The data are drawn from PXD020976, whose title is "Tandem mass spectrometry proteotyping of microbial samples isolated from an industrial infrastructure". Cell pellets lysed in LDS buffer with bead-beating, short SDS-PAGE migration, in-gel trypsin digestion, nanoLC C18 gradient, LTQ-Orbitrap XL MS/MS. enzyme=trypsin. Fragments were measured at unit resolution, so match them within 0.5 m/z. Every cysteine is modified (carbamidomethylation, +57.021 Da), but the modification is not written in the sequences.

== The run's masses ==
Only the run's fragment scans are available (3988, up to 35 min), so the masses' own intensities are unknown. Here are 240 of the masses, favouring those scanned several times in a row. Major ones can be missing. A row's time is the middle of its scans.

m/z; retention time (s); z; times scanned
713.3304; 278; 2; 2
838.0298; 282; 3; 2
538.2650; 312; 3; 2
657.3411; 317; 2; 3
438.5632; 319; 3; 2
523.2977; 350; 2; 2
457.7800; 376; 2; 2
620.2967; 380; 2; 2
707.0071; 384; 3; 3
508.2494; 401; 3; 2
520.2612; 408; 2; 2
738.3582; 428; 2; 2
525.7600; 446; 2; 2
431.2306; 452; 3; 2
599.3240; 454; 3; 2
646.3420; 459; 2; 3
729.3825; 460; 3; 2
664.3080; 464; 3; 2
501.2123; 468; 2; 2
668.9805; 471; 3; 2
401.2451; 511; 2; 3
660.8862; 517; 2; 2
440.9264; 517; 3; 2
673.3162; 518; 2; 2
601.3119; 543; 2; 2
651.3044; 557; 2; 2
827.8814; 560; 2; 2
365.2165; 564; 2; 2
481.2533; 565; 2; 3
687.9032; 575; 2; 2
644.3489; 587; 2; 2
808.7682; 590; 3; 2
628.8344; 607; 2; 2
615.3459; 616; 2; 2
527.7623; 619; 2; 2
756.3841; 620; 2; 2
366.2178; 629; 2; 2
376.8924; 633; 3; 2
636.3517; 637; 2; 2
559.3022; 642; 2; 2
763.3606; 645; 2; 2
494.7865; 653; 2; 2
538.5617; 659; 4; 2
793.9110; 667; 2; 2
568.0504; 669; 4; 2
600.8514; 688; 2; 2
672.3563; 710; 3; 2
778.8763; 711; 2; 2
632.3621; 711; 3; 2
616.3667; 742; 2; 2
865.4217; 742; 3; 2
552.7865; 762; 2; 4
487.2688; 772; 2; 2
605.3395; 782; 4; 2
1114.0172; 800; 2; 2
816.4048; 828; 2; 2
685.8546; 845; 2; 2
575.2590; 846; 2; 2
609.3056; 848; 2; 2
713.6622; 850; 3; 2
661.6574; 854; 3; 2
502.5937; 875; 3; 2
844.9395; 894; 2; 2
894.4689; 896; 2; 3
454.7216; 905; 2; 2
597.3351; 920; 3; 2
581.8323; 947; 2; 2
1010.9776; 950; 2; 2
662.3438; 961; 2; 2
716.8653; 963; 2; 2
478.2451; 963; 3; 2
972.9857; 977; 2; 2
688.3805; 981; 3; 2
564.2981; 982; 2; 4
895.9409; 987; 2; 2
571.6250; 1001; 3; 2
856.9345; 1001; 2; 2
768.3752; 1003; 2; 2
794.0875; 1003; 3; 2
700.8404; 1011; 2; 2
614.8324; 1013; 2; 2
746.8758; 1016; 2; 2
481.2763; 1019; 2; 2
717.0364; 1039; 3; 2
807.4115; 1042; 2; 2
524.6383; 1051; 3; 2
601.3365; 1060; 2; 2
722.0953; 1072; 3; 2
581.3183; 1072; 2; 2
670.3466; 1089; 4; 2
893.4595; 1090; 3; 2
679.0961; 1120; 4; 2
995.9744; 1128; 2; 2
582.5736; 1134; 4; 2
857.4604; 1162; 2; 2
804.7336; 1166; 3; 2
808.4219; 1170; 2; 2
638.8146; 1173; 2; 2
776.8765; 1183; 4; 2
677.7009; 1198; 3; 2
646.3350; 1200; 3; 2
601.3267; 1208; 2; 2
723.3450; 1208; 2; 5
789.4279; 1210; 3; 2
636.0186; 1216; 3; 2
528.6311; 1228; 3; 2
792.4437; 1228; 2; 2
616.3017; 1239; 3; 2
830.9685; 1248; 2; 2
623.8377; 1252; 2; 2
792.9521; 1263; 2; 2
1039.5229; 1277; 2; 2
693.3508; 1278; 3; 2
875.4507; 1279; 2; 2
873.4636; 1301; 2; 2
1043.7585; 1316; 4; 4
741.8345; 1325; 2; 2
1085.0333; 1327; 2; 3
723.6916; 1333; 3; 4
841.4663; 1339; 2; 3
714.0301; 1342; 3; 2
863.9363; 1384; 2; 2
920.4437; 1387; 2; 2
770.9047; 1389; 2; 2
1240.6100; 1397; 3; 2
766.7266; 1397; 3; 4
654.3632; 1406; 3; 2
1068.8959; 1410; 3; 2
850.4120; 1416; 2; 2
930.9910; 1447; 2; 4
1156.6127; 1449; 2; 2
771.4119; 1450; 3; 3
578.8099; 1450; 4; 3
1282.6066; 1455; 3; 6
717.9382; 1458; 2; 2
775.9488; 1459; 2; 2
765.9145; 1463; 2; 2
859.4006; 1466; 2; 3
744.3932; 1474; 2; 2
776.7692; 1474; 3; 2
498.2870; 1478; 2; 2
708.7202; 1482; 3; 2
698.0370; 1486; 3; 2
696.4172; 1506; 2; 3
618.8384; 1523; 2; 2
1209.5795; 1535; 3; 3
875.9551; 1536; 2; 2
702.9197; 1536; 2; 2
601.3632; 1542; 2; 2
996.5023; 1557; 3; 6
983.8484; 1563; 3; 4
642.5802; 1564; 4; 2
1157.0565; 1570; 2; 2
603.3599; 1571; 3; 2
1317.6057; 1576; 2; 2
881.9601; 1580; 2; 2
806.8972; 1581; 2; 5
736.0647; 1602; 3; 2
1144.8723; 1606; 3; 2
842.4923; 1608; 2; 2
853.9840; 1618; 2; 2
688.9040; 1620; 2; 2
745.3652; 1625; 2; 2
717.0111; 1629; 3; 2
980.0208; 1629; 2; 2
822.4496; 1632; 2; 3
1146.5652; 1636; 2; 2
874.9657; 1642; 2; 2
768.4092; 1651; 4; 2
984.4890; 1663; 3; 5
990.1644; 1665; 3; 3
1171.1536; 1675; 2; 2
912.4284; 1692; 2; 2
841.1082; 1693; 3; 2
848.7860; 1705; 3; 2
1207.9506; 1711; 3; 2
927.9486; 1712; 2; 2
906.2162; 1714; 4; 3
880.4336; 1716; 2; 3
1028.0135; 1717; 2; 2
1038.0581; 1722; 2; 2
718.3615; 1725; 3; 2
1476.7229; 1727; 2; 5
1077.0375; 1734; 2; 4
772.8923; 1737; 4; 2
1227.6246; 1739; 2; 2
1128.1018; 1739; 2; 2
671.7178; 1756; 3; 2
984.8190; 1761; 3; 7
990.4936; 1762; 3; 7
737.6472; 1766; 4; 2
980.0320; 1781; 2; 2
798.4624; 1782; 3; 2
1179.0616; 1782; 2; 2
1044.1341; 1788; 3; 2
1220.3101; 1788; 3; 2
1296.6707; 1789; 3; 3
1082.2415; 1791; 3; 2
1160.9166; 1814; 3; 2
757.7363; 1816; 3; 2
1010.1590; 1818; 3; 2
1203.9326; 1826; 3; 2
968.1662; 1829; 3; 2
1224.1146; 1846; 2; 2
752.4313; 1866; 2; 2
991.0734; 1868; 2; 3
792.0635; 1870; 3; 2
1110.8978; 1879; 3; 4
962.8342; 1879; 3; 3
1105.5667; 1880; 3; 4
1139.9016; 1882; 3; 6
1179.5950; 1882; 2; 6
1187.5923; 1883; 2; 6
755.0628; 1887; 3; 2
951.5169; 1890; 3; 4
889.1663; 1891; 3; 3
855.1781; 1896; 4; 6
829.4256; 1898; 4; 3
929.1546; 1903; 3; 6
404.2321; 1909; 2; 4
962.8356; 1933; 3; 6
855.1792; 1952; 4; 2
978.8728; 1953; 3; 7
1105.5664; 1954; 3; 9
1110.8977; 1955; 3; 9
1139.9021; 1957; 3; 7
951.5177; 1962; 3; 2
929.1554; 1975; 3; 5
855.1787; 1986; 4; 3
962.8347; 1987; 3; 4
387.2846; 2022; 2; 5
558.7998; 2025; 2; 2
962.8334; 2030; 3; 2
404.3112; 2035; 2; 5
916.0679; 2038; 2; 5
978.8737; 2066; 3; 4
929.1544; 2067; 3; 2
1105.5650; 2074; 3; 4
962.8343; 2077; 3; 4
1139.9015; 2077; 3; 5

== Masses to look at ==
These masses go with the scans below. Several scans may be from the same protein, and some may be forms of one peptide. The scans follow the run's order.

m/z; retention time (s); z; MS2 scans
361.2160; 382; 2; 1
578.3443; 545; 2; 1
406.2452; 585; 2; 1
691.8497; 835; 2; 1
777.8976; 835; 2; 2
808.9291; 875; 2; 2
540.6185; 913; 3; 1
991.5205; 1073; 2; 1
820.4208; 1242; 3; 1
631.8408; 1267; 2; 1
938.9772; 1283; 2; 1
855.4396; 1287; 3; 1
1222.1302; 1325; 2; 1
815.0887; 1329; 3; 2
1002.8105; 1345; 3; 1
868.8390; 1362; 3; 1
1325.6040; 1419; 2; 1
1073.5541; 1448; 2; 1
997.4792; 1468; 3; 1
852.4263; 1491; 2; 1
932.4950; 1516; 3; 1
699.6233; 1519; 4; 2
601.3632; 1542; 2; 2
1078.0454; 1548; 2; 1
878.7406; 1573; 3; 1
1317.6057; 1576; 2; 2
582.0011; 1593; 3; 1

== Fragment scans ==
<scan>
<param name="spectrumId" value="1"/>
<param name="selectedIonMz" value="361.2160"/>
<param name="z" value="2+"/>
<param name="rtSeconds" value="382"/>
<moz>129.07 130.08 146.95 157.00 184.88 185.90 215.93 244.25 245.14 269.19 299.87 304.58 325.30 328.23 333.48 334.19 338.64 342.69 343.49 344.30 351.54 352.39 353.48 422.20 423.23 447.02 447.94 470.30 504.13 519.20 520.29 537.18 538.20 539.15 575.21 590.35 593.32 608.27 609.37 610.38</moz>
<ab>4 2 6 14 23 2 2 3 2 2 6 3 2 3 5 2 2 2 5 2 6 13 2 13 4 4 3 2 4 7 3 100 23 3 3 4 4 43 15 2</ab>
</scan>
Putative IDs: none found

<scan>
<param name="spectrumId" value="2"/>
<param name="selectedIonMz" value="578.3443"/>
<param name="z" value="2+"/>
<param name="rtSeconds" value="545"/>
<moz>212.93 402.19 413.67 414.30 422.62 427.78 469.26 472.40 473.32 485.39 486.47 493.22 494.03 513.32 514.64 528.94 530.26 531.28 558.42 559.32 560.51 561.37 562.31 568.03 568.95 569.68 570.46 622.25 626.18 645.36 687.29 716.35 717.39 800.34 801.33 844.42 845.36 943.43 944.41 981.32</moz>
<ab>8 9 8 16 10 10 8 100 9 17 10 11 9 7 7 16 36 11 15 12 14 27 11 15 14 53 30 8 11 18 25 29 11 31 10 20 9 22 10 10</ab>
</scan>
Putative IDs:
1. VIVQADKINR [99%]
From: Efflux pump membrane transporter (GJQ57_18525, A0A7X2LC31, Ralstonia pickettii)
Peak annotations: y3 (402.19) | y7-H2O^2 (413.67) | y7^2 (422.62) | y8^2 (472.40) | b5-H2O (493.22) | y4-NH3 (513.32) | y9^2 (528.94) | y4 (530.26) | y4+i (531.28) | p-H2O^2 (569.68) | b6 (626.18) | y5 (645.36) | y6 (716.35) | y6+i (717.39) | y7 (844.42) | y7+i (845.36) | y8 (943.43) | y8+i (944.41)

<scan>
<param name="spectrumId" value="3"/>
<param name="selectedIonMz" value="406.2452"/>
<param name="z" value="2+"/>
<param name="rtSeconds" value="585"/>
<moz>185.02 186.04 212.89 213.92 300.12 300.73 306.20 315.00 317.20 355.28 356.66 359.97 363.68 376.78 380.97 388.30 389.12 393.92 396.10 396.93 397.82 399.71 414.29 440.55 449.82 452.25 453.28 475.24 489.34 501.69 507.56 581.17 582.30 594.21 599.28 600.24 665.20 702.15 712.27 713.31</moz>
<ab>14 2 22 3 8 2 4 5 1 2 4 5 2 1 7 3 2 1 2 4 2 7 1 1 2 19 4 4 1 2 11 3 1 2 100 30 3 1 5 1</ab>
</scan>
Putative IDs:
1. VLFPHAK [99%]
From: Twin-arginine translocation signal domain-containing protein (DEE74_07010, A0A2P4RMC1, Ralstonia pickettii)
Peak annotations: a2 (185.02) | b2 (212.89) | y5^2 (300.12) | y6^2 (356.66) | b3 (359.97) | y4 (452.25) | y4+i (453.28) | y5-H2O (581.17) | y5-H2O+i (582.30) | y5 (599.28) | y5+i (600.24) | b6 (665.20) | y6 (712.27) | y6+i (713.31)

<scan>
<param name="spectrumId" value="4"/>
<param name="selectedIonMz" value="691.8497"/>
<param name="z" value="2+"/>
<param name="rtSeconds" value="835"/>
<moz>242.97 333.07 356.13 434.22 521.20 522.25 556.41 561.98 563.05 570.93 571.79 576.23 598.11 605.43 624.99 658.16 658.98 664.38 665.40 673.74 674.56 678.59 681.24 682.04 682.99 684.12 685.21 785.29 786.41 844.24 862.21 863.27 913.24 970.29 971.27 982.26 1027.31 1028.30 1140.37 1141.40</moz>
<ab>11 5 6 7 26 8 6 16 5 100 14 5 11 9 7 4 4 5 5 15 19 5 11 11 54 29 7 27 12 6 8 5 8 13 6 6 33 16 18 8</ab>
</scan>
Putative IDs:
1. LELGGQTYSTSAR [99%]
From: Efflux pump membrane transporter (GJQ57_18525, A0A7X2LC31, Ralstonia pickettii)
Peak annotations: b2 (242.97) | y3 (333.07) | b3 (356.13) | y4 (434.22) | y5 (521.20) | y5+i (522.25) | y11^2 (570.93) | b6 (598.11) | b7-H2O (681.24) | p-H2O^2 (682.99) | y7 (785.29) | y7+i (786.41) | b8-H2O (844.24) | b8 (862.21) | b8+i (863.27) | y8 (913.24) | y9 (970.29) | y9+i (971.27) | y10 (1027.31) | y10+i (1028.30) | y11 (1140.37) | y11+i (1141.40)

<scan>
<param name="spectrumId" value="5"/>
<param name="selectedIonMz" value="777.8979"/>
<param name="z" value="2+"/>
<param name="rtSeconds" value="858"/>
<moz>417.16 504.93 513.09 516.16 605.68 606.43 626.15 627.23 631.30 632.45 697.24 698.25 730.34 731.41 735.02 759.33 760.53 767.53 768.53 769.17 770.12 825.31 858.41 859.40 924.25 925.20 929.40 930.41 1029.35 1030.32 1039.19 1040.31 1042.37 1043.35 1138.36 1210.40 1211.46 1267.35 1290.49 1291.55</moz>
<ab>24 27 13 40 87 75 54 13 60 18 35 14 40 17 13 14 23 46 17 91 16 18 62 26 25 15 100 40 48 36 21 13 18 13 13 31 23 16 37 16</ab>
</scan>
Putative IDs:
1. AGTDPALAQVDVQNR [99%]
From: Efflux pump membrane transporter (GJQ57_18525, A0A7X2LC31, Ralstonia pickettii)
Peak annotations: y3 (417.16) | b6 (513.09) | y4 (516.16) | y11^2 (605.68) | b7 (626.15) | b7+i (627.23) | y5 (631.30) | y5+i (632.45) | b8 (697.24) | b8+i (698.25) | y6 (730.34) | y6+i (731.41) | p-H2O^2 (769.17) | b9 (825.31) | y7 (858.41) | y7+i (859.40) | b10 (924.25) | b10+i (925.20) | y8 (929.40) | y8+i (930.41) | b11 (1039.19) | b11+i (1040.31) | y9 (1042.37) | y9+i (1043.35) | b12 (1138.36) | y11 (1210.40) | y11+i (1211.46)

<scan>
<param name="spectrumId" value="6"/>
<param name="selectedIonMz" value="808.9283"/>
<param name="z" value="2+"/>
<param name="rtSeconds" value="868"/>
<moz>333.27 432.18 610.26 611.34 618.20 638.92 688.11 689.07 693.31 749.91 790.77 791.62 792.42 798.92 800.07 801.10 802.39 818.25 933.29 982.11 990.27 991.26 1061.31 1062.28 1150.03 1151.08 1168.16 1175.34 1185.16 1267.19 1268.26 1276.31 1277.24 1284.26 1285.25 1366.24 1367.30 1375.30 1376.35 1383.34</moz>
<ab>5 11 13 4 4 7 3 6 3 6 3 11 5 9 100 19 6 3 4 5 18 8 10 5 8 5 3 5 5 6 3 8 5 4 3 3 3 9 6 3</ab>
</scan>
Putative IDs:
1. QIVTNAGDEASVVVSK [99%]
From: Chaperonin GroEL (groL, A0A1C0XIF8, Ralstonia pickettii)
Peak annotations: y4 (432.18) | b6-NH3 (610.26) | b6-NH3+i (611.34) | y6 (618.20) | y14^2 (688.11) | y7 (689.07) | b8 (798.92) | p-H2O^2 (800.07) | y8 (818.25) | y9 (933.29) | b10-NH3 (982.11) | y10 (990.27) | y10+i (991.26) | y11 (1061.31) | y11+i (1062.28) | y12 (1175.34) | b12 (1185.16) | y13 (1276.31) | y13+i (1277.24) | b13 (1284.26) | b13+i (1285.25) | y14 (1375.30) | y14+i (1376.35) | b14 (1383.34)

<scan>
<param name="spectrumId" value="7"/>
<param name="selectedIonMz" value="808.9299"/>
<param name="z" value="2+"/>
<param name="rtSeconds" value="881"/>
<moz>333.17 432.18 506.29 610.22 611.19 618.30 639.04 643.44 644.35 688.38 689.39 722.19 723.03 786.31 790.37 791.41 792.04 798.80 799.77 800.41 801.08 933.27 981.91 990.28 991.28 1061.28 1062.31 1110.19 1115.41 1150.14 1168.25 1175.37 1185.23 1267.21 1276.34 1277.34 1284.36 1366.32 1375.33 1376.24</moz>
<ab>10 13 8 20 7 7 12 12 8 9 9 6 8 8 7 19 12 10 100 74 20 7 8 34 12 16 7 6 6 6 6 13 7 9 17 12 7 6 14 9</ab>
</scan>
The same precursor as scan 6 and at about the same time. The peaks in common include that scan's y6, y9, y10, y11, y12, y13, y14 and y14^2.
Putative IDs:
1. QIVTNAGDEASVVVSK [99%]
From: Chaperonin GroEL (groL, A0A1C0XIF8, Ralstonia pickettii)
Peak annotations: y3 (333.17) | y4 (432.18) | b6-NH3 (610.22) | b6-NH3+i (611.19) | y6 (618.30) | y13^2 (639.04) | y14^2 (688.38) | p-H2O^2 (799.77) | y9 (933.27) | y10 (990.28) | y10+i (991.28) | y11 (1061.28) | y11+i (1062.31) | b12-NH3 (1168.25) | y12 (1175.37) | b12 (1185.23) | y13 (1276.34) | y13+i (1277.34) | b13 (1284.36) | b14-NH3 (1366.32) | y14 (1375.33) | y14+i (1376.24)

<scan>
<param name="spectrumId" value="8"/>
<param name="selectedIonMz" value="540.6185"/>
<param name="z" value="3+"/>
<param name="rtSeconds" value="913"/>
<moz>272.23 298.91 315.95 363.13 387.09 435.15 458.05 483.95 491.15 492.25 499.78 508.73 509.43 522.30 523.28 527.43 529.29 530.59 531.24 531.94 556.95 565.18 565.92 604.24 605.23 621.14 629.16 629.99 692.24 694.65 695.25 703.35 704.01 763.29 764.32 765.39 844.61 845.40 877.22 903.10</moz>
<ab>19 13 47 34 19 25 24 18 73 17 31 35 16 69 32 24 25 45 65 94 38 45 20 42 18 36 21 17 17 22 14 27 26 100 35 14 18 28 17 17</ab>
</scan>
Putative IDs:
1. TLSKAEGDTLLQMGR [99%]
From: Twin-arginine translocation signal domain-containing protein (DEE74_07010, A0A2P4RMC1, Ralstonia pickettii)
Peak annotations: b6^2 (315.95) | y3 (363.13) | y4 (491.15) | y4+i (492.25) | b10^2 (508.73) | b11^2 (565.18) | y5 (604.24) | y5+i (605.23) | b12^2 (629.16) | y13^2 (703.35)

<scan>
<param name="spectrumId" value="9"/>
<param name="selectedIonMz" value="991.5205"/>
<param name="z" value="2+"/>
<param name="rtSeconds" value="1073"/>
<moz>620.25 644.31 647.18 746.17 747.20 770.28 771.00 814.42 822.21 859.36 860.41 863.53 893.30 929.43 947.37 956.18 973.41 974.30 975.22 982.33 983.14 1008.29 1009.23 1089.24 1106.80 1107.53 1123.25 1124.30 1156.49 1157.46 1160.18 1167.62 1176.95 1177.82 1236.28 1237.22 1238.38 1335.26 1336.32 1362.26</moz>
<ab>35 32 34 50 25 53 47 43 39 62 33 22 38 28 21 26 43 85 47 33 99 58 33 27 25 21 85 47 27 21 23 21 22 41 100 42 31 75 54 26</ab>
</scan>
Putative IDs:
1. KIEYIVLDDASDTTTAVK [90%]
From: ABC transporter substrate-binding protein (DEE74_25620, A0A2P4RFZ2, Ralstonia pickettii)
Peak annotations: y6 (620.25) | b5 (647.18) | b6 (746.17) | b6+i (747.20) | y8 (822.21) | b7 (859.36) | b7+i (860.41) | y9 (893.30) | b8-H2O (956.18) | b8 (974.30) | b8+i (975.22) | p-H2O^2 (982.33) | p-NH3^2 (983.14) | y10 (1008.29) | y10+i (1009.23) | b9 (1089.24) | y11 (1123.25) | y11+i (1124.30) | b10 (1160.18) | y12 (1236.28) | y12+i (1237.22) | y13 (1335.26) | y13+i (1336.32) | b12 (1362.26)

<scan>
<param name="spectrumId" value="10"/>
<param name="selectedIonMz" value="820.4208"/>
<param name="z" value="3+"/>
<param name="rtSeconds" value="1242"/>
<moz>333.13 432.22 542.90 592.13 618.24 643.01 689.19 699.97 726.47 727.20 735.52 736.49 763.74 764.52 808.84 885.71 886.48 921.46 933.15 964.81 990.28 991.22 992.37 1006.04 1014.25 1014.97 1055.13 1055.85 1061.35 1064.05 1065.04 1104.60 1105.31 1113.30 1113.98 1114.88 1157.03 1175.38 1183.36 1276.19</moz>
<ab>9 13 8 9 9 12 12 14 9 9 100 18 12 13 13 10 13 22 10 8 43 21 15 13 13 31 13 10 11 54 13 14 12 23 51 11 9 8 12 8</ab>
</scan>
Against scan 7, this peptide measures about 842.40 Da heavier. The peaks in common include that scan's y3, y4, y6, y9, y10, y11, y12 and y13.
Putative IDs:
1. AM(+15.99)EEPLRQIVTNAGDEASVVVSK [99%]
From: Chaperonin GroEL (groL, A0A1C0XIF8, Ralstonia pickettii)
Peak annotations: y3 (333.13) | y4 (432.22) | b9^2 (542.90) | b10^2 (592.13) | y6 (618.24) | b11^2 (643.01) | y7 (689.19) | b12^2 (699.97) | b13-H2O^2 (726.47) | b13^2 (735.52) | b14^2 (763.74) | y16^2 (808.84) | b16^2 (885.71) | b17^2 (921.46) | y9 (933.15) | b18^2 (964.81) | y10 (990.28) | y10+i (991.22) | b19^2 (1014.97) | y11 (1061.35) | b20^2 (1064.05) | b21-H2O^2 (1104.60) | b21^2 (1113.98) | b22^2 (1157.03) | y12 (1175.38) | b10 (1183.36) | y13 (1276.19)

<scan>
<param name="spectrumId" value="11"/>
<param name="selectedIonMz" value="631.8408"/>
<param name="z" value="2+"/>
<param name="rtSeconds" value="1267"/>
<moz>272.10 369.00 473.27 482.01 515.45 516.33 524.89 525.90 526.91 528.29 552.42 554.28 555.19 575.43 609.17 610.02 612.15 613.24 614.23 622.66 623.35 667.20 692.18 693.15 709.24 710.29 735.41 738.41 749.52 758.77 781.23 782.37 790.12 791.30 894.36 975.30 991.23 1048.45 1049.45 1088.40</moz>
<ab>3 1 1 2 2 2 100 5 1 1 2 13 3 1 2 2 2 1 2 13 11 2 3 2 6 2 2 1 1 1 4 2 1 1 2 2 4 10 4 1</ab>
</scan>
Putative IDs:
1. LTPTDVYNAIR [99%]
From: Efflux pump membrane transporter (GJQ57_18525, A0A7X2LC31, Ralstonia pickettii)
Peak annotations: y9^2 (524.89) | b6-H2O (609.17) | p-H2O^2 (622.66) | y6 (735.41) | y9 (1048.45) | y9+i (1049.45)

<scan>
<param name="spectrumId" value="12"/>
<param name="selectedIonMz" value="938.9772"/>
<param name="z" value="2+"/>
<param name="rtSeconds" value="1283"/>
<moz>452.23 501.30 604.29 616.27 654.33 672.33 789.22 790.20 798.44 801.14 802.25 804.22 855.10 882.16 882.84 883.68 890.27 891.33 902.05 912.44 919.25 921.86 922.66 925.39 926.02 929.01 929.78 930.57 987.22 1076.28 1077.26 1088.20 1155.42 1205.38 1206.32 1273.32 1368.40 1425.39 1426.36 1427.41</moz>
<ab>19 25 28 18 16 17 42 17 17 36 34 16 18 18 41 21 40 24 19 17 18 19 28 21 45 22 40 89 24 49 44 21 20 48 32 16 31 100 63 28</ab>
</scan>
Putative IDs:
1. LPAGIGYEWTGQSLQEK [99%]
From: Efflux pump membrane transporter (GJQ57_18525, A0A7X2LC31, Ralstonia pickettii)
Peak annotations: b5 (452.23) | y5 (604.29) | b7 (672.33) | y7 (789.22) | y7+i (790.20) | y14^2 (798.44) | b8 (801.14) | y16^2 (882.84) | y8 (890.27) | y8+i (891.33) | p-H2O^2 (929.78) | p-NH3^2 (930.57) | b9 (987.22) | y9 (1076.28) | b10 (1088.20) | y10 (1205.38) | y10+i (1206.32) | b12 (1273.32) | y11 (1368.40) | y12 (1425.39) | y12+i (1426.36)

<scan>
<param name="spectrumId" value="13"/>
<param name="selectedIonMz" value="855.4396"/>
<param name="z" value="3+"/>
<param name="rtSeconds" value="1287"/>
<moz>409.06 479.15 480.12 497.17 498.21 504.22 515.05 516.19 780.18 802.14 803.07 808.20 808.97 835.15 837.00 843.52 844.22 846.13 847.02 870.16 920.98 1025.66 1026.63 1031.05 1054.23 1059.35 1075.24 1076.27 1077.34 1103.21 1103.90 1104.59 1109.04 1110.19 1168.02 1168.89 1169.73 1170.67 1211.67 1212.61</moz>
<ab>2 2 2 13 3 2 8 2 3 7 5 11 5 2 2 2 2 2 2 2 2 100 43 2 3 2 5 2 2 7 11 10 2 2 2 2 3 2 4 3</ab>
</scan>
Putative IDs:
1. AASEGVPITSAHPLAEWETLGVNSK [90%]
From: Bifunctional protein GlmU (glmU, B2UD47, Ralstonia pickettii)
Peak annotations: b6-H2O (497.17) | b6-H2O+i (498.21) | b6 (515.05) | b6+i (516.19) | y23^3 (808.20) | y16^2 (870.16) | y19^2 (1025.66) | y20^2 (1075.24) | y21^2 (1103.90) | b22^2 (1109.04) | y22^2 (1168.02) | y23^2 (1211.67)

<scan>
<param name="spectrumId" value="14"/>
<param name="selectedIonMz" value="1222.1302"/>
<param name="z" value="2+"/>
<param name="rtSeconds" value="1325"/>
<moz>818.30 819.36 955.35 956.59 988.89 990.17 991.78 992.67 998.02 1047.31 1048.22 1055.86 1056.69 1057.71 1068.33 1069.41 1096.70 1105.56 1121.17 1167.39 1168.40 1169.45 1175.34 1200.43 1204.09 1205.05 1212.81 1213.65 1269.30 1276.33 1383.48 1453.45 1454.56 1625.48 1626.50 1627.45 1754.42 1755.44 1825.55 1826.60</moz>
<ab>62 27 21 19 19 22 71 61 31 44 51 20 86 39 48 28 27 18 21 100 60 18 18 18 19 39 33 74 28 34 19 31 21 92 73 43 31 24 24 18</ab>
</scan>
Relative to scan 10, this peptide measures about 15.99 Da lighter. Shared peaks include scan 10's y10, y12 and y13. Shifted by that mass, divided by the ion's charge: scan 10's b10 to 1167.39, b20^2 to 1055.86, b21^2 to 1105.56.
Putative IDs:
1. AMEEPLRQIVTNAGDEASVVVSK [99%]
From: Chaperonin GroEL (groL, A0A1C0XIF8, Ralstonia pickettii)
Peak annotations: y8 (818.30) | y8+i (819.36) | b8 (955.35) | y10 (990.17) | y19^2 (991.78) | b20^2 (1055.86) | b9 (1068.33) | b9+i (1069.41) | b21^2 (1105.56) | y21^2 (1121.17) | b10 (1167.39) | b10+i (1168.40) | y12 (1175.34) | p-H2O^2 (1212.81) | y13 (1276.33) | b13 (1453.45) | b13+i (1454.56) | b15 (1625.48) | b15+i (1626.50) | b16 (1754.42) | b16+i (1755.44) | b17 (1825.55) | b17+i (1826.60)

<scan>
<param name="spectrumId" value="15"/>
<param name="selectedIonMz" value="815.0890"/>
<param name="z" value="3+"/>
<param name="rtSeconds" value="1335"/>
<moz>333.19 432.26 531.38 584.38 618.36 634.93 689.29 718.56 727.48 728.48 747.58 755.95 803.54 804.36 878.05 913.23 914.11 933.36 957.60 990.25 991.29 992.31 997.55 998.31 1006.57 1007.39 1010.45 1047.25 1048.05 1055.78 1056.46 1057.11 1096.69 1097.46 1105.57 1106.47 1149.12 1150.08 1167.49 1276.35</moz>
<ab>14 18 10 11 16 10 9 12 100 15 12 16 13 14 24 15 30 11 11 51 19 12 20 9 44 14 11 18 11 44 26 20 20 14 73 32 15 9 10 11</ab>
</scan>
Same neutral mass as scan 14, at another charge and at about the same time. Shared peaks include that scan's b10, b20^2, b21^2 and y10.
Putative IDs:
1. AMEEPLRQIVTNAGDEASVVVSK [99%]
From: Chaperonin GroEL (groL, A0A1C0XIF8, Ralstonia pickettii)
Peak annotations: y3 (333.19) | y4 (432.26) | y5 or y11^2 (531.38) | b10^2 (584.38) | y6 (618.36) | b11^2 (634.93) | y7 (689.29) | b13-H2O^2 (718.56) | b13^2 (727.48) | b14^2 (755.95) | b15-H2O^2 (804.36) | b16^2 or y17-H2O^2 (878.05) | b17^2 (913.23) | y9 (933.36) | y10 (990.25) | y10+i (991.29) | b19-H2O^2 (997.55) | b19^2 (1006.57) | b20^2 (1055.78) | b21-H2O^2 (1096.69) | b21^2 (1105.57) | b22^2 (1149.12) | b10 (1167.49)

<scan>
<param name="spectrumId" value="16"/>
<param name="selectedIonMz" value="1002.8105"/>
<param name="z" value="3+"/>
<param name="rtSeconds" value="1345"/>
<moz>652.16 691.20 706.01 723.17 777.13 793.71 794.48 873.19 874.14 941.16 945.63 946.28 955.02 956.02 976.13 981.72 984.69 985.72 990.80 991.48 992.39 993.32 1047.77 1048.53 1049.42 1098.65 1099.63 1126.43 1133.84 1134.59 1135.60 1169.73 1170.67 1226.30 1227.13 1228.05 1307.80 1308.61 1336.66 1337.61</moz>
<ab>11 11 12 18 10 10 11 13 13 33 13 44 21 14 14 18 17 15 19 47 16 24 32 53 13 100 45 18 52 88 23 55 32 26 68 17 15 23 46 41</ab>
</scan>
Putative IDs:
1. GNYGYNAATGEYGDLVEM(+15.99)GVLDPTKVTR [90%]
From: Chaperonin GroEL (groL, A0A1C0XIF8, Ralstonia pickettii)
Peak annotations: b6-NH3 (652.16) | y17^2 (955.02) | y19^2 (1047.77) | y20^2 (1098.65) | y21^2 (1133.84) | y22^2 (1169.73) | y25^2 (1336.66)

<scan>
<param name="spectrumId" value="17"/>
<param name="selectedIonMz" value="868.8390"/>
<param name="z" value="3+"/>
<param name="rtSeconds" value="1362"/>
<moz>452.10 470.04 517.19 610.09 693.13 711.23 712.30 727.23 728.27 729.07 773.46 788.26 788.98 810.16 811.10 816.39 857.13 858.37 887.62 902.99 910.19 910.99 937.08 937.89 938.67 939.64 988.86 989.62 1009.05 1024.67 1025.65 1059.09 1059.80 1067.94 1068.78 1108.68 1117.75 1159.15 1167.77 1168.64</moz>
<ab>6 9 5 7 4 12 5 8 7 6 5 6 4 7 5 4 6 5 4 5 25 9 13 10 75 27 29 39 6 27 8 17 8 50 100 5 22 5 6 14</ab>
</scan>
Putative IDs:
1. VGITVSATGPAASLGIPEKNTVALLPK [90%]
From: ABC transporter substrate-binding protein (DEE74_25620, A0A2P4RFZ2, Ralstonia pickettii)
Peak annotations: b5 or y4 (470.04) | b7-H2O (610.09) | b8-H2O (711.23) | b8-H2O+i (712.30) | y18^2 (910.19) | y19^2 (938.67) | y20^2 (988.86) | y21^2 (1024.67) | b23-H2O^2 or y22-H2O^2 (1059.09) | y22^2 or b23^2 (1067.94) | y23^2 (1117.75) | y24-H2O^2 (1159.15) | y24^2 (1168.64)

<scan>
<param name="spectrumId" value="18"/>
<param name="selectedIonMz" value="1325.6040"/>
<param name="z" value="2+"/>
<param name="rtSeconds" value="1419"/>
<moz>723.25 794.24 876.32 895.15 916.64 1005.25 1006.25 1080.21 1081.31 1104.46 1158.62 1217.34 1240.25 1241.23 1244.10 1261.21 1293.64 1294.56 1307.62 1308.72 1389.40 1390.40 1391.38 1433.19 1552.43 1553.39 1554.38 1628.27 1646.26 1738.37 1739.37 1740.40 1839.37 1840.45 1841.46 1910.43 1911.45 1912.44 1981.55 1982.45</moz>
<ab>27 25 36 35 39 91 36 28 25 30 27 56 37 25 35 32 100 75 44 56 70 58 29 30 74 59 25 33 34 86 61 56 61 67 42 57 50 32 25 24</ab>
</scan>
Putative IDs:
1. GNYGYNAATGEYGDLVEM(+15.99)GVLDPTK [99%]
From: Chaperonin GroEL (groL, A0A1C0XIF8, Ralstonia pickettii)
Peak annotations: b7-NH3 (723.25) | b8-NH3 (794.24) | y8 (876.32) | b9-NH3 (895.15) | y9 (1005.25) | y9+i (1006.25) | b11-H2O (1080.21) | y10 (1104.46) | y22^2 (1158.62) | y11 (1217.34) | y23^2 (1240.25) | b12 (1261.21) | y13 (1389.40) | y13+i (1390.40) | b14 (1433.19) | y14 (1552.43) | y14+i (1553.39) | y16 (1738.37) | y16+i (1739.37) | y17 (1839.37) | y17+i (1840.45) | y18 (1910.43) | y18+i (1911.45) | y19 (1981.55) | y19+i (1982.45)

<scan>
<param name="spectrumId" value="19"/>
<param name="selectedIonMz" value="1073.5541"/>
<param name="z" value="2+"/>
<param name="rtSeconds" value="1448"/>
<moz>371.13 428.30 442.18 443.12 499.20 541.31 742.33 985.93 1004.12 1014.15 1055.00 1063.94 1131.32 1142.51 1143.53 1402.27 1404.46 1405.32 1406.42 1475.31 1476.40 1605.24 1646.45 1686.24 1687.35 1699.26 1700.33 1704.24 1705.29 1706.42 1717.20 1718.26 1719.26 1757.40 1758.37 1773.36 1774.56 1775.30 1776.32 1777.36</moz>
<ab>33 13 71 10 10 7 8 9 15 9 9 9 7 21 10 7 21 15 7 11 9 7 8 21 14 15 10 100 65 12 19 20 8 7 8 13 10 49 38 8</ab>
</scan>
Putative IDs:
1. TVIEDDAFIGSDTQLVAPVR [90%]
From: Bifunctional protein GlmU (glmU, B2UD47, Ralstonia pickettii)
Peak annotations: y3 (371.13) | y4 (442.18) | y5 (541.31) | b9 (1004.12) | y19-H2O^2 (1014.15) | b11-NH3 (1131.32) | y11 (1142.51) | y11+i (1143.53)

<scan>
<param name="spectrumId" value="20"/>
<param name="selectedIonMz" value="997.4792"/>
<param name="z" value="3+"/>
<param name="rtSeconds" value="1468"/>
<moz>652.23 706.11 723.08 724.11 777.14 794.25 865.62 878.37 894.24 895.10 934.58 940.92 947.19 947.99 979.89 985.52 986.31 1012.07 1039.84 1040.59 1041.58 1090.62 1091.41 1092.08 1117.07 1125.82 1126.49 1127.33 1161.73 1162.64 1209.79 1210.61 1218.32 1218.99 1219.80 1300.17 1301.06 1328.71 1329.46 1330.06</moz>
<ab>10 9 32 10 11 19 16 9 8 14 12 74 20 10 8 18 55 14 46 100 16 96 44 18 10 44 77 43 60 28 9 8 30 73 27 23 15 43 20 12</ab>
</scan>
Against scan 16, this peptide measures about 15.99 Da lighter. Moved by the same mass, divided by the ion's charge: that scan's y17^2 to 947.19, y19^2 to 1039.84, y20^2 to 1090.62, y22^2 to 1161.73, y25^2 to 1328.71.
Putative IDs:
1. GNYGYNAATGEYGDLVEMGVLDPTKVTR [90%]
From: Chaperonin GroEL (groL, A0A1C0XIF8, Ralstonia pickettii)
Peak annotations: b6-NH3 (652.23) | y13^2 (723.08) | b8-NH3 (794.25) | y16^2 (865.62) | y17^2 (947.19) | y19^2 (1039.84) | y20^2 (1090.62) | y21^2 (1126.49) | y22^2 (1161.73) | y23-H2O^2 (1209.79) | y23^2 (1218.99) | y25^2 (1328.71)

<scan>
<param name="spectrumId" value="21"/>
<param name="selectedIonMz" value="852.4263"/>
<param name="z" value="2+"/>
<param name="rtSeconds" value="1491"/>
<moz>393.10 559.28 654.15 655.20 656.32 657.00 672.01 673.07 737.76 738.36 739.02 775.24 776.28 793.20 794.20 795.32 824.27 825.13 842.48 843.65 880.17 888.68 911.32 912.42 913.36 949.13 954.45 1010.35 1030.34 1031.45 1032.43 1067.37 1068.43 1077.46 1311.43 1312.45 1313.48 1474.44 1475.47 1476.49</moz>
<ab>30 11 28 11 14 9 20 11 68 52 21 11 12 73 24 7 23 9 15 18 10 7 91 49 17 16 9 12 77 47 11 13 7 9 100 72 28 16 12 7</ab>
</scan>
Putative IDs:
1. TQYPFGVSPYFIER [90%]
From: 3-aminobutyryl-CoA aminotransferase (kat, A0A2P4RIA6, Ralstonia pickettii)
Peak annotations: b3 (393.10) | y11^2 (656.32) | y12^2 (737.76) | b7-H2O (775.24) | b7-NH3 (776.28) | b7 (793.20) | b7+i (794.20) | y6 (824.27) | y6+i (825.13) | b8 (880.17) | y7 (911.32) | y7+i (912.42) | y8 (1010.35) | y9 (1067.37) | y9+i (1068.43) | y11 (1311.43) | y11+i (1312.45) | y12 (1474.44) | y12+i (1475.47)

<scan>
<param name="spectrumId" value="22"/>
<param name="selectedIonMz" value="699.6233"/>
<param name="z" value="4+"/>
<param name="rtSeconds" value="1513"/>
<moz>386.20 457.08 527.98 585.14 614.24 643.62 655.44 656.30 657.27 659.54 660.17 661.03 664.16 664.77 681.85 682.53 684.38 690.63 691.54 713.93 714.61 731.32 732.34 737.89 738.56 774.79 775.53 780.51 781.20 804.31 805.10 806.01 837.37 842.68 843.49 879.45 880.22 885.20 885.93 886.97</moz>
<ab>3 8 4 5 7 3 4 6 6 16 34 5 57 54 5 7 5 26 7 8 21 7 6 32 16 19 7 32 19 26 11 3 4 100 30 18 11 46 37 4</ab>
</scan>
Putative IDs:
1. AAQDAQAATQLHEGIAALDKLAGGSFIK [90%]
From: Twin-arginine translocation signal domain-containing protein (DEE74_07010, A0A2P4RMC1, Ralstonia pickettii)
Peak annotations: b4 (386.20) | b5 (457.08) | b6 (585.14) | b7 (656.30) | y20^3 (690.63) | y22^3 (737.89) | y8-NH3 (775.53) | y24^3 (804.31) | y25^3 (842.68) | y26^3 (885.20)

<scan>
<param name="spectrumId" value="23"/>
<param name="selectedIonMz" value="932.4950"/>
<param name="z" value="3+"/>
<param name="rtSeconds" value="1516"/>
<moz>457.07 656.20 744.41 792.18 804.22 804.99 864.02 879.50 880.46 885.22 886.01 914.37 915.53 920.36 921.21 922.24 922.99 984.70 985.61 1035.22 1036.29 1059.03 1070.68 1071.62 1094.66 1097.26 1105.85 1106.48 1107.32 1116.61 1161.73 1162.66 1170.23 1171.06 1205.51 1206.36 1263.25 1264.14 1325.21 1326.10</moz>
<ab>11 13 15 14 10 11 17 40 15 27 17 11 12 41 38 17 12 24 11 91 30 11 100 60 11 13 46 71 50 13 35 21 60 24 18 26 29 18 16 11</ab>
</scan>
Same neutral mass as scan 22, at another charge and at about the same time. Shared peaks include scan 22's b5, b7, y24^3 and y26^3.
Putative IDs:
1. AAQDAQAATQLHEGIAALDKLAGGSFIK [99%]
From: Twin-arginine translocation signal domain-containing protein (DEE74_07010, A0A2P4RMC1, Ralstonia pickettii)
Peak annotations: b5 (457.07) | b7 (656.20) | b15-H2O^2 (744.41) | y8 (792.18) | y24^3 (804.22) | y17^2 (864.02) | y26^3 (885.22) | y9 (920.36) | y19^2 (984.70) | y10 or y20^2 (1035.22) | b21^2 (1059.03) | y21^2 (1070.68) | b22^2 (1094.66) | y22^2 (1106.48) | y23^2 (1170.23) | y24^2 (1205.51) | b12 (1206.36) | y25^2 (1263.25) | b27^2 (1325.21)

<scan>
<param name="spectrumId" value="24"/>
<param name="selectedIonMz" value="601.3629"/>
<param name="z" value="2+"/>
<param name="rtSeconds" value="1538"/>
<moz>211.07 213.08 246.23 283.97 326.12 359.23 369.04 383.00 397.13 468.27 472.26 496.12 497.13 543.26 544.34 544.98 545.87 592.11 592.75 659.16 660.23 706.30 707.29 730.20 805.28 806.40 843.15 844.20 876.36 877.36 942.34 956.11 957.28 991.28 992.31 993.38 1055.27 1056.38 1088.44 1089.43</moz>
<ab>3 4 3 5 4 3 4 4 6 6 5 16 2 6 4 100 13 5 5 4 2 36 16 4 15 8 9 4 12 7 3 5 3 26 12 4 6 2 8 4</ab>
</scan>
Putative IDs:
1. LPDAVYALLVK [99%]
From: Twin-arginine translocation signal domain-containing protein (DEE74_07010, A0A2P4RMC1, Ralstonia pickettii)
Peak annotations: b2 (211.07) | b3 (326.12) | y3 (359.23) | a4 (369.04) | b4 (397.13) | y4 (472.26) | b5 (496.12) | b5+i (497.13) | y5 (543.26) | y10^2 (544.98) | b6 (659.16) | y6 (706.30) | y6+i (707.29) | b7 (730.20) | y7 (805.28) | y7+i (806.40) | b8 (843.15) | b8+i (844.20) | y8 (876.36) | y8+i (877.36) | y9 (991.28) | y9+i (992.31) | b10 (1055.27) | b10+i (1056.38) | y10 (1088.44) | y10+i (1089.43)

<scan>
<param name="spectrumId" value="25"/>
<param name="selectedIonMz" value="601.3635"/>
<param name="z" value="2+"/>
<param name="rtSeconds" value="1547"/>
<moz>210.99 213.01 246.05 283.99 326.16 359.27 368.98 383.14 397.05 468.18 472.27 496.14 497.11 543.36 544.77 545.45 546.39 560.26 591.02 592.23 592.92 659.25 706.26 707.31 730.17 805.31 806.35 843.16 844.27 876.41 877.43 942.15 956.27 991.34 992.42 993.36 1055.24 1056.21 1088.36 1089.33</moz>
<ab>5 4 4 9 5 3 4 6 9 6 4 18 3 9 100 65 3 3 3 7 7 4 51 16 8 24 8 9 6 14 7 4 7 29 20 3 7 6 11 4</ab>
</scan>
The same precursor as scan 24 and at about the same time. Recurring here: that scan's y4, y5, y6, y7, y8, y9, y10 and y10^2.
Putative IDs:
1. LPDAVYALLVK [99%]
From: Twin-arginine translocation signal domain-containing protein (DEE74_07010, A0A2P4RMC1, Ralstonia pickettii)
Peak annotations: b2 (210.99) | y2 (246.05) | b3 (326.16) | y3 (359.27) | a4 (368.98) | b4 (397.05) | a5 (468.18) | y4 (472.27) | b5 (496.14) | b5+i (497.11) | y5 (543.36) | y10^2 (544.77) | p-H2O^2 (592.23) | b6 (659.25) | y6 (706.26) | y6+i (707.31) | b7 (730.17) | y7 (805.31) | y7+i (806.35) | b8 (843.16) | b8+i (844.27) | y8 (876.41) | y8+i (877.43) | b9 (956.27) | y9 (991.34) | y9+i (992.42) | b10 (1055.24) | b10+i (1056.21) | y10 (1088.36) | y10+i (1089.33)

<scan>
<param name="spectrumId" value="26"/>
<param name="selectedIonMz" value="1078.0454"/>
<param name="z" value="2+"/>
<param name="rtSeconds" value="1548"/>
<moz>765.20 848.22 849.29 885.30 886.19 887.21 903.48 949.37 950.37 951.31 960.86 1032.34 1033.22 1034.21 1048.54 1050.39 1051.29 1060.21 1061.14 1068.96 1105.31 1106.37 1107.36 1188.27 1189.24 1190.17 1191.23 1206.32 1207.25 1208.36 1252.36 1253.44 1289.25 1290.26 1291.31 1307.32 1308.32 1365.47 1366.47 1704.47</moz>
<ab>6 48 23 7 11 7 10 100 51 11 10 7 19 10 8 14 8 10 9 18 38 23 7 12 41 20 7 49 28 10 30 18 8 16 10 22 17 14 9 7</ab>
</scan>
Putative IDs:
1. YANGGAQQLFGVTPDLATFGK [90%]
From: 3-aminobutyryl-CoA aminotransferase (kat, A0A2P4RIA6, Ralstonia pickettii)
Peak annotations: y8 (848.22) | y8+i (849.29) | b9-H2O (885.30) | b9-NH3 (886.19) | b9-NH3+i (887.21) | y9 (949.37) | y9+i (950.37) | y19^2 (960.86) | b10-H2O (1032.34) | b10-NH3 (1033.22) | b10-NH3+i (1034.21) | b10 (1050.39) | b10+i (1051.29) | p-H2O^2 (1068.96) | y11 (1105.31) | y11+i (1106.37) | b12-H2O (1188.27) | b12-NH3 (1189.24) | b12-NH3+i (1190.17) | b12 (1206.32) | b12+i (1207.25) | y12 (1252.36) | y12+i (1253.44) | b13 (1307.32) | b13+i (1308.32) | y13 (1365.47) | y13+i (1366.47)

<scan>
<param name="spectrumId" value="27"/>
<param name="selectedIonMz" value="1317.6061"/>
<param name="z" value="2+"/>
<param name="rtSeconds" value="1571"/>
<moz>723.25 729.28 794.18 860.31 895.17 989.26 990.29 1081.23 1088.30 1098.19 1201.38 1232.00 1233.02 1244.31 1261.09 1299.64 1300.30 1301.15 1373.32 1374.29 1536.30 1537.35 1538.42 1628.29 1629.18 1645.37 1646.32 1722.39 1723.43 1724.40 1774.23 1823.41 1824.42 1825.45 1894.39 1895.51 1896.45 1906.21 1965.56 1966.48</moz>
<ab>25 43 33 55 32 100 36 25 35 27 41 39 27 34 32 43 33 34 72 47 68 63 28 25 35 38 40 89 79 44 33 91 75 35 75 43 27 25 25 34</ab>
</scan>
Compared with scan 18, this peptide measures about 16.00 Da lighter. Recurring here: scan 18's b12. Moved by the same mass: scan 18's y8 to 860.31, y9 to 989.26, y10 to 1088.30, y11 to 1201.38, y13 to 1373.32.
Putative IDs:
1. GNYGYNAATGEYGDLVEMGVLDPTK [90%]
From: Chaperonin GroEL (groL, A0A1C0XIF8, Ralstonia pickettii)
Peak annotations: b7-NH3 (723.25) | y7 (729.28) | y8 (860.31) | b9-NH3 (895.17) | y9 (989.26) | y9+i (990.29) | b11-NH3 (1081.23) | y10 (1088.30) | b11 (1098.19) | y11 (1201.38) | y23^2 (1232.00) | b12 (1261.09) | y13 (1373.32) | y13+i (1374.29) | y14 (1536.30) | y14+i (1537.35) | b16-NH3 (1628.29) | b16 (1645.37) | b16+i (1646.32) | y16 (1722.39) | y16+i (1723.43) | y17 (1823.41) | y17+i (1824.42) | y19 (1965.56) | y19+i (1966.48)

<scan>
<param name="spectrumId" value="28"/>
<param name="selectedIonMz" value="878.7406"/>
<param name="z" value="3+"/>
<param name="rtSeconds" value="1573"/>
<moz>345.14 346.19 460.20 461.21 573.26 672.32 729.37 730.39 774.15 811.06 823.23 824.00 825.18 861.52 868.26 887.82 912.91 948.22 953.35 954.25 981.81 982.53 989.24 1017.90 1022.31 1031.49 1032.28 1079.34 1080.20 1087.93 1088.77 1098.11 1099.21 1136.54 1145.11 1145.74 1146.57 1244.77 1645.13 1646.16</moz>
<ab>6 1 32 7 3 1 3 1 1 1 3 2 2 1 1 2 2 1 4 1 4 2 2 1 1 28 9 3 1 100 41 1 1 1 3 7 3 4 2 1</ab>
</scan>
Putative IDs:
1. GNYGYNAATGEYGDLVEMGVLDPTK [90%]
From: Chaperonin GroEL (groL, A0A1C0XIF8, Ralstonia pickettii)
Peak annotations: y3 (345.14) | y4 (460.20) | y4+i (461.21) | y5 (573.26) | y6 (672.32) | y7 (729.37) | y7+i (730.39) | b16^2 (823.23) | b18^2 (953.35) | b19^2 (981.81) | b20^2 or y20-H2O^2 (1031.49) | b21^2 (1087.93) | b22^2 (1145.74) | b24^2 (1244.77)

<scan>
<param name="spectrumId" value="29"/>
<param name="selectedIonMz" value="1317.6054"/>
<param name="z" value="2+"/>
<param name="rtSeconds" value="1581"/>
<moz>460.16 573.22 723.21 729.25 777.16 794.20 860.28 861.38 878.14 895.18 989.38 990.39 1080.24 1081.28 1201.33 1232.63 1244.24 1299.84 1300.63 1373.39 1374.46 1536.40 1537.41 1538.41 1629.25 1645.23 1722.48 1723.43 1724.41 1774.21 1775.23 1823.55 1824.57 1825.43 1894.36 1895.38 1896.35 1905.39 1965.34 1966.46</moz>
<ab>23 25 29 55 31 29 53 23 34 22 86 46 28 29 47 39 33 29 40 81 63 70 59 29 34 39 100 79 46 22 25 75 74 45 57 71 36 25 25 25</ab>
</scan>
Same precursor as scan 27 and at about the same time. The peaks in common include scan 27's y7, y8, y9, y11, y13, y14, y16 and y17.
Putative IDs:
1. GNYGYNAATGEYGDLVEMGVLDPTK [90%]
From: Chaperonin GroEL (groL, A0A1C0XIF8, Ralstonia pickettii)
Peak annotations: y4 (460.16) | y5 (573.22) | b7-NH3 (723.21) | y7 (729.25) | b8-NH3 (794.20) | y8 (860.28) | y8+i (861.38) | b9-NH3 (895.18) | y9 (989.38) | y9+i (990.39) | b11-H2O (1080.24) | b11-NH3 (1081.28) | y11 (1201.33) | y13 (1373.39) | y13+i (1374.46) | y14 (1536.40) | y14+i (1537.41) | b16 (1645.23) | y16 (1722.48) | y16+i (1723.43) | y17 (1823.55) | y17+i (1824.57) | b18 (1905.39)

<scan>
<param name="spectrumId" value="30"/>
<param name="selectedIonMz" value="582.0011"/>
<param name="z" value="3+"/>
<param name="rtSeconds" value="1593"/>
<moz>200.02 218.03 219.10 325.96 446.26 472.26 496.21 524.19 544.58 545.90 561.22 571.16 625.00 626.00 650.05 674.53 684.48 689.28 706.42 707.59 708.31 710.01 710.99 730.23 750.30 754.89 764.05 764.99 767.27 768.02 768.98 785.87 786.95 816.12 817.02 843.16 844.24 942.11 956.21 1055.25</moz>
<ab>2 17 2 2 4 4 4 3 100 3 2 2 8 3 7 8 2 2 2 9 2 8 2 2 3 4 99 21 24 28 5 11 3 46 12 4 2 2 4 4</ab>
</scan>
Relative to scan 25, the neutral mass is about 542.27 Da heavier. The peaks in common include scan 25's b3, b5, b7, b8, b9 and b10. Moved by the same mass, divided by the ion's charge: scan 25's y10^2 to 816.12 (y15^2 here).
Putative IDs:
1. LPDAVYALLVKDLDAK [99%]
From: Twin-arginine translocation signal domain-containing protein (DEE74_07010, A0A2P4RMC1, Ralstonia pickettii)
Peak annotations: y2-H2O (200.02) | y2 (218.03) | b3 (325.96) | y4 (446.26) | b5 (496.21) | y15^3 (544.58) | y5 (561.22) | y11^2 (625.00) | y12^2 (674.53) | y6 (689.28) | b13^2 (706.42) | y13^2 (710.01) | b7 (730.23) | b14^2 (764.05) | y14^2 (767.27) | y15^2 (816.12) | b8 (843.16) | b8+i (844.24) | b9 (956.21) | b10 (1055.25)

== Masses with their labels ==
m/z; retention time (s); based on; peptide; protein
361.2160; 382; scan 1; unknown; -
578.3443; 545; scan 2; VIVQADKINR; Efflux pump membrane transporter (A0A7X2LC31)
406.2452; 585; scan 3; VLFPHAK; Twin-arginine translocation signal domain-containing protein (A0A2P4RMC1)
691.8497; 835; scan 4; LELGGQTYSTSAR; Efflux pump membrane transporter (A0A7X2LC31)
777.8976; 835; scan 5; AGTDPALAQVDVQNR; Efflux pump membrane transporter (A0A7X2LC31)
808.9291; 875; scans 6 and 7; QIVTNAGDEASVVVSK; groL
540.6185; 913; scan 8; TLSKAEGDTLLQMGR; Twin-arginine translocation signal domain-containing protein (A0A2P4RMC1)
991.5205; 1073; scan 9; KIEYIVLDDASDTTTAVK; ABC transporter substrate-binding protein (A0A2P4RFZ2)
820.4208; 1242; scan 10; AM(+15.99)EEPLRQIVTNAGDEASVVVSK; groL
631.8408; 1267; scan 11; LTPTDVYNAIR; Efflux pump membrane transporter (A0A7X2LC31)
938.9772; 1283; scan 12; LPAGIGYEWTGQSLQEK; Efflux pump membrane transporter (A0A7X2LC31)
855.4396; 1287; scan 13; AASEGVPITSAHPLAEWETLGVNSK; glmU
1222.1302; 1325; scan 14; AMEEPLRQIVTNAGDEASVVVSK; groL
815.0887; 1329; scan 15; AMEEPLRQIVTNAGDEASVVVSK; groL
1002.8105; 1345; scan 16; GNYGYNAATGEYGDLVEM(+15.99)GVLDPTKVTR; groL
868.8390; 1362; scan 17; VGITVSATGPAASLGIPEKNTVALLPK; ABC transporter substrate-binding protein (A0A2P4RFZ2)
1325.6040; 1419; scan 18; GNYGYNAATGEYGDLVEM(+15.99)GVLDPTK; groL
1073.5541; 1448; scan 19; TVIEDDAFIGSDTQLVAPVR; glmU
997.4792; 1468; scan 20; GNYGYNAATGEYGDLVEMGVLDPTKVTR; groL
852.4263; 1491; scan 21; TQYPFGVSPYFIER; kat
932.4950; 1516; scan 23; AAQDAQAATQLHEGIAALDKLAGGSFIK; Twin-arginine translocation signal domain-containing protein (A0A2P4RMC1)
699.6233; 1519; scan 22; AAQDAQAATQLHEGIAALDKLAGGSFIK; Twin-arginine translocation signal domain-containing protein (A0A2P4RMC1)
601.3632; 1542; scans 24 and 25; LPDAVYALLVK; Twin-arginine translocation signal domain-containing protein (A0A2P4RMC1)
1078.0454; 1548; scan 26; YANGGAQQLFGVTPDLATFGK; kat
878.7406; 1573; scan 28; GNYGYNAATGEYGDLVEMGVLDPTK; groL
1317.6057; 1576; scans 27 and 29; GNYGYNAATGEYGDLVEMGVLDPTK; groL
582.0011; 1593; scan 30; LPDAVYALLVKDLDAK; Twin-arginine translocation signal domain-containing protein (A0A2P4RMC1)

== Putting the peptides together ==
- Scans 2, 4, 5, 11 and 12: 5 peptides of Efflux pump membrane transporter (GJQ57_18525, A0A7X2LC31, Ralstonia pickettii). These scans cover residues 97-111, 199-209, 269-281, 769-778 and 849-865 of its 1050 residues.
- Scans 3, 8, 22, 23, 24, 25 and 30: 5 peptides of Twin-arginine translocation signal domain-containing protein (DEE74_07010, A0A2P4RMC1, Ralstonia pickettii). These scans cover residues 60-125 of its 202 residues.
- Scans 6, 7, 10, 14, 15, 16, 18, 20, 27, 28 and 29: 4 peptides of Chaperonin GroEL (groL, A0A1C0XIF8, Ralstonia pickettii). These scans cover residues 446-468 and 474-501 of its 547 residues.
- Scans 9 and 17: 2 peptides of ABC transporter substrate-binding protein (DEE74_25620, A0A2P4RFZ2, Ralstonia pickettii). These scans cover residues 27-53 and 59-76 of its 382 residues.
- Scans 13 and 19: 2 peptides of Bifunctional protein GlmU (glmU, B2UD47, Ralstonia pickettii). These scans cover residues 201-225 and 391-410 of its 455 residues.
- Scans 21 and 26: 2 peptides of 3-aminobutyryl-CoA aminotransferase (kat, A0A2P4RIA6, Ralstonia pickettii). These scans cover residues 31-44 and 236-256 of its 429 residues.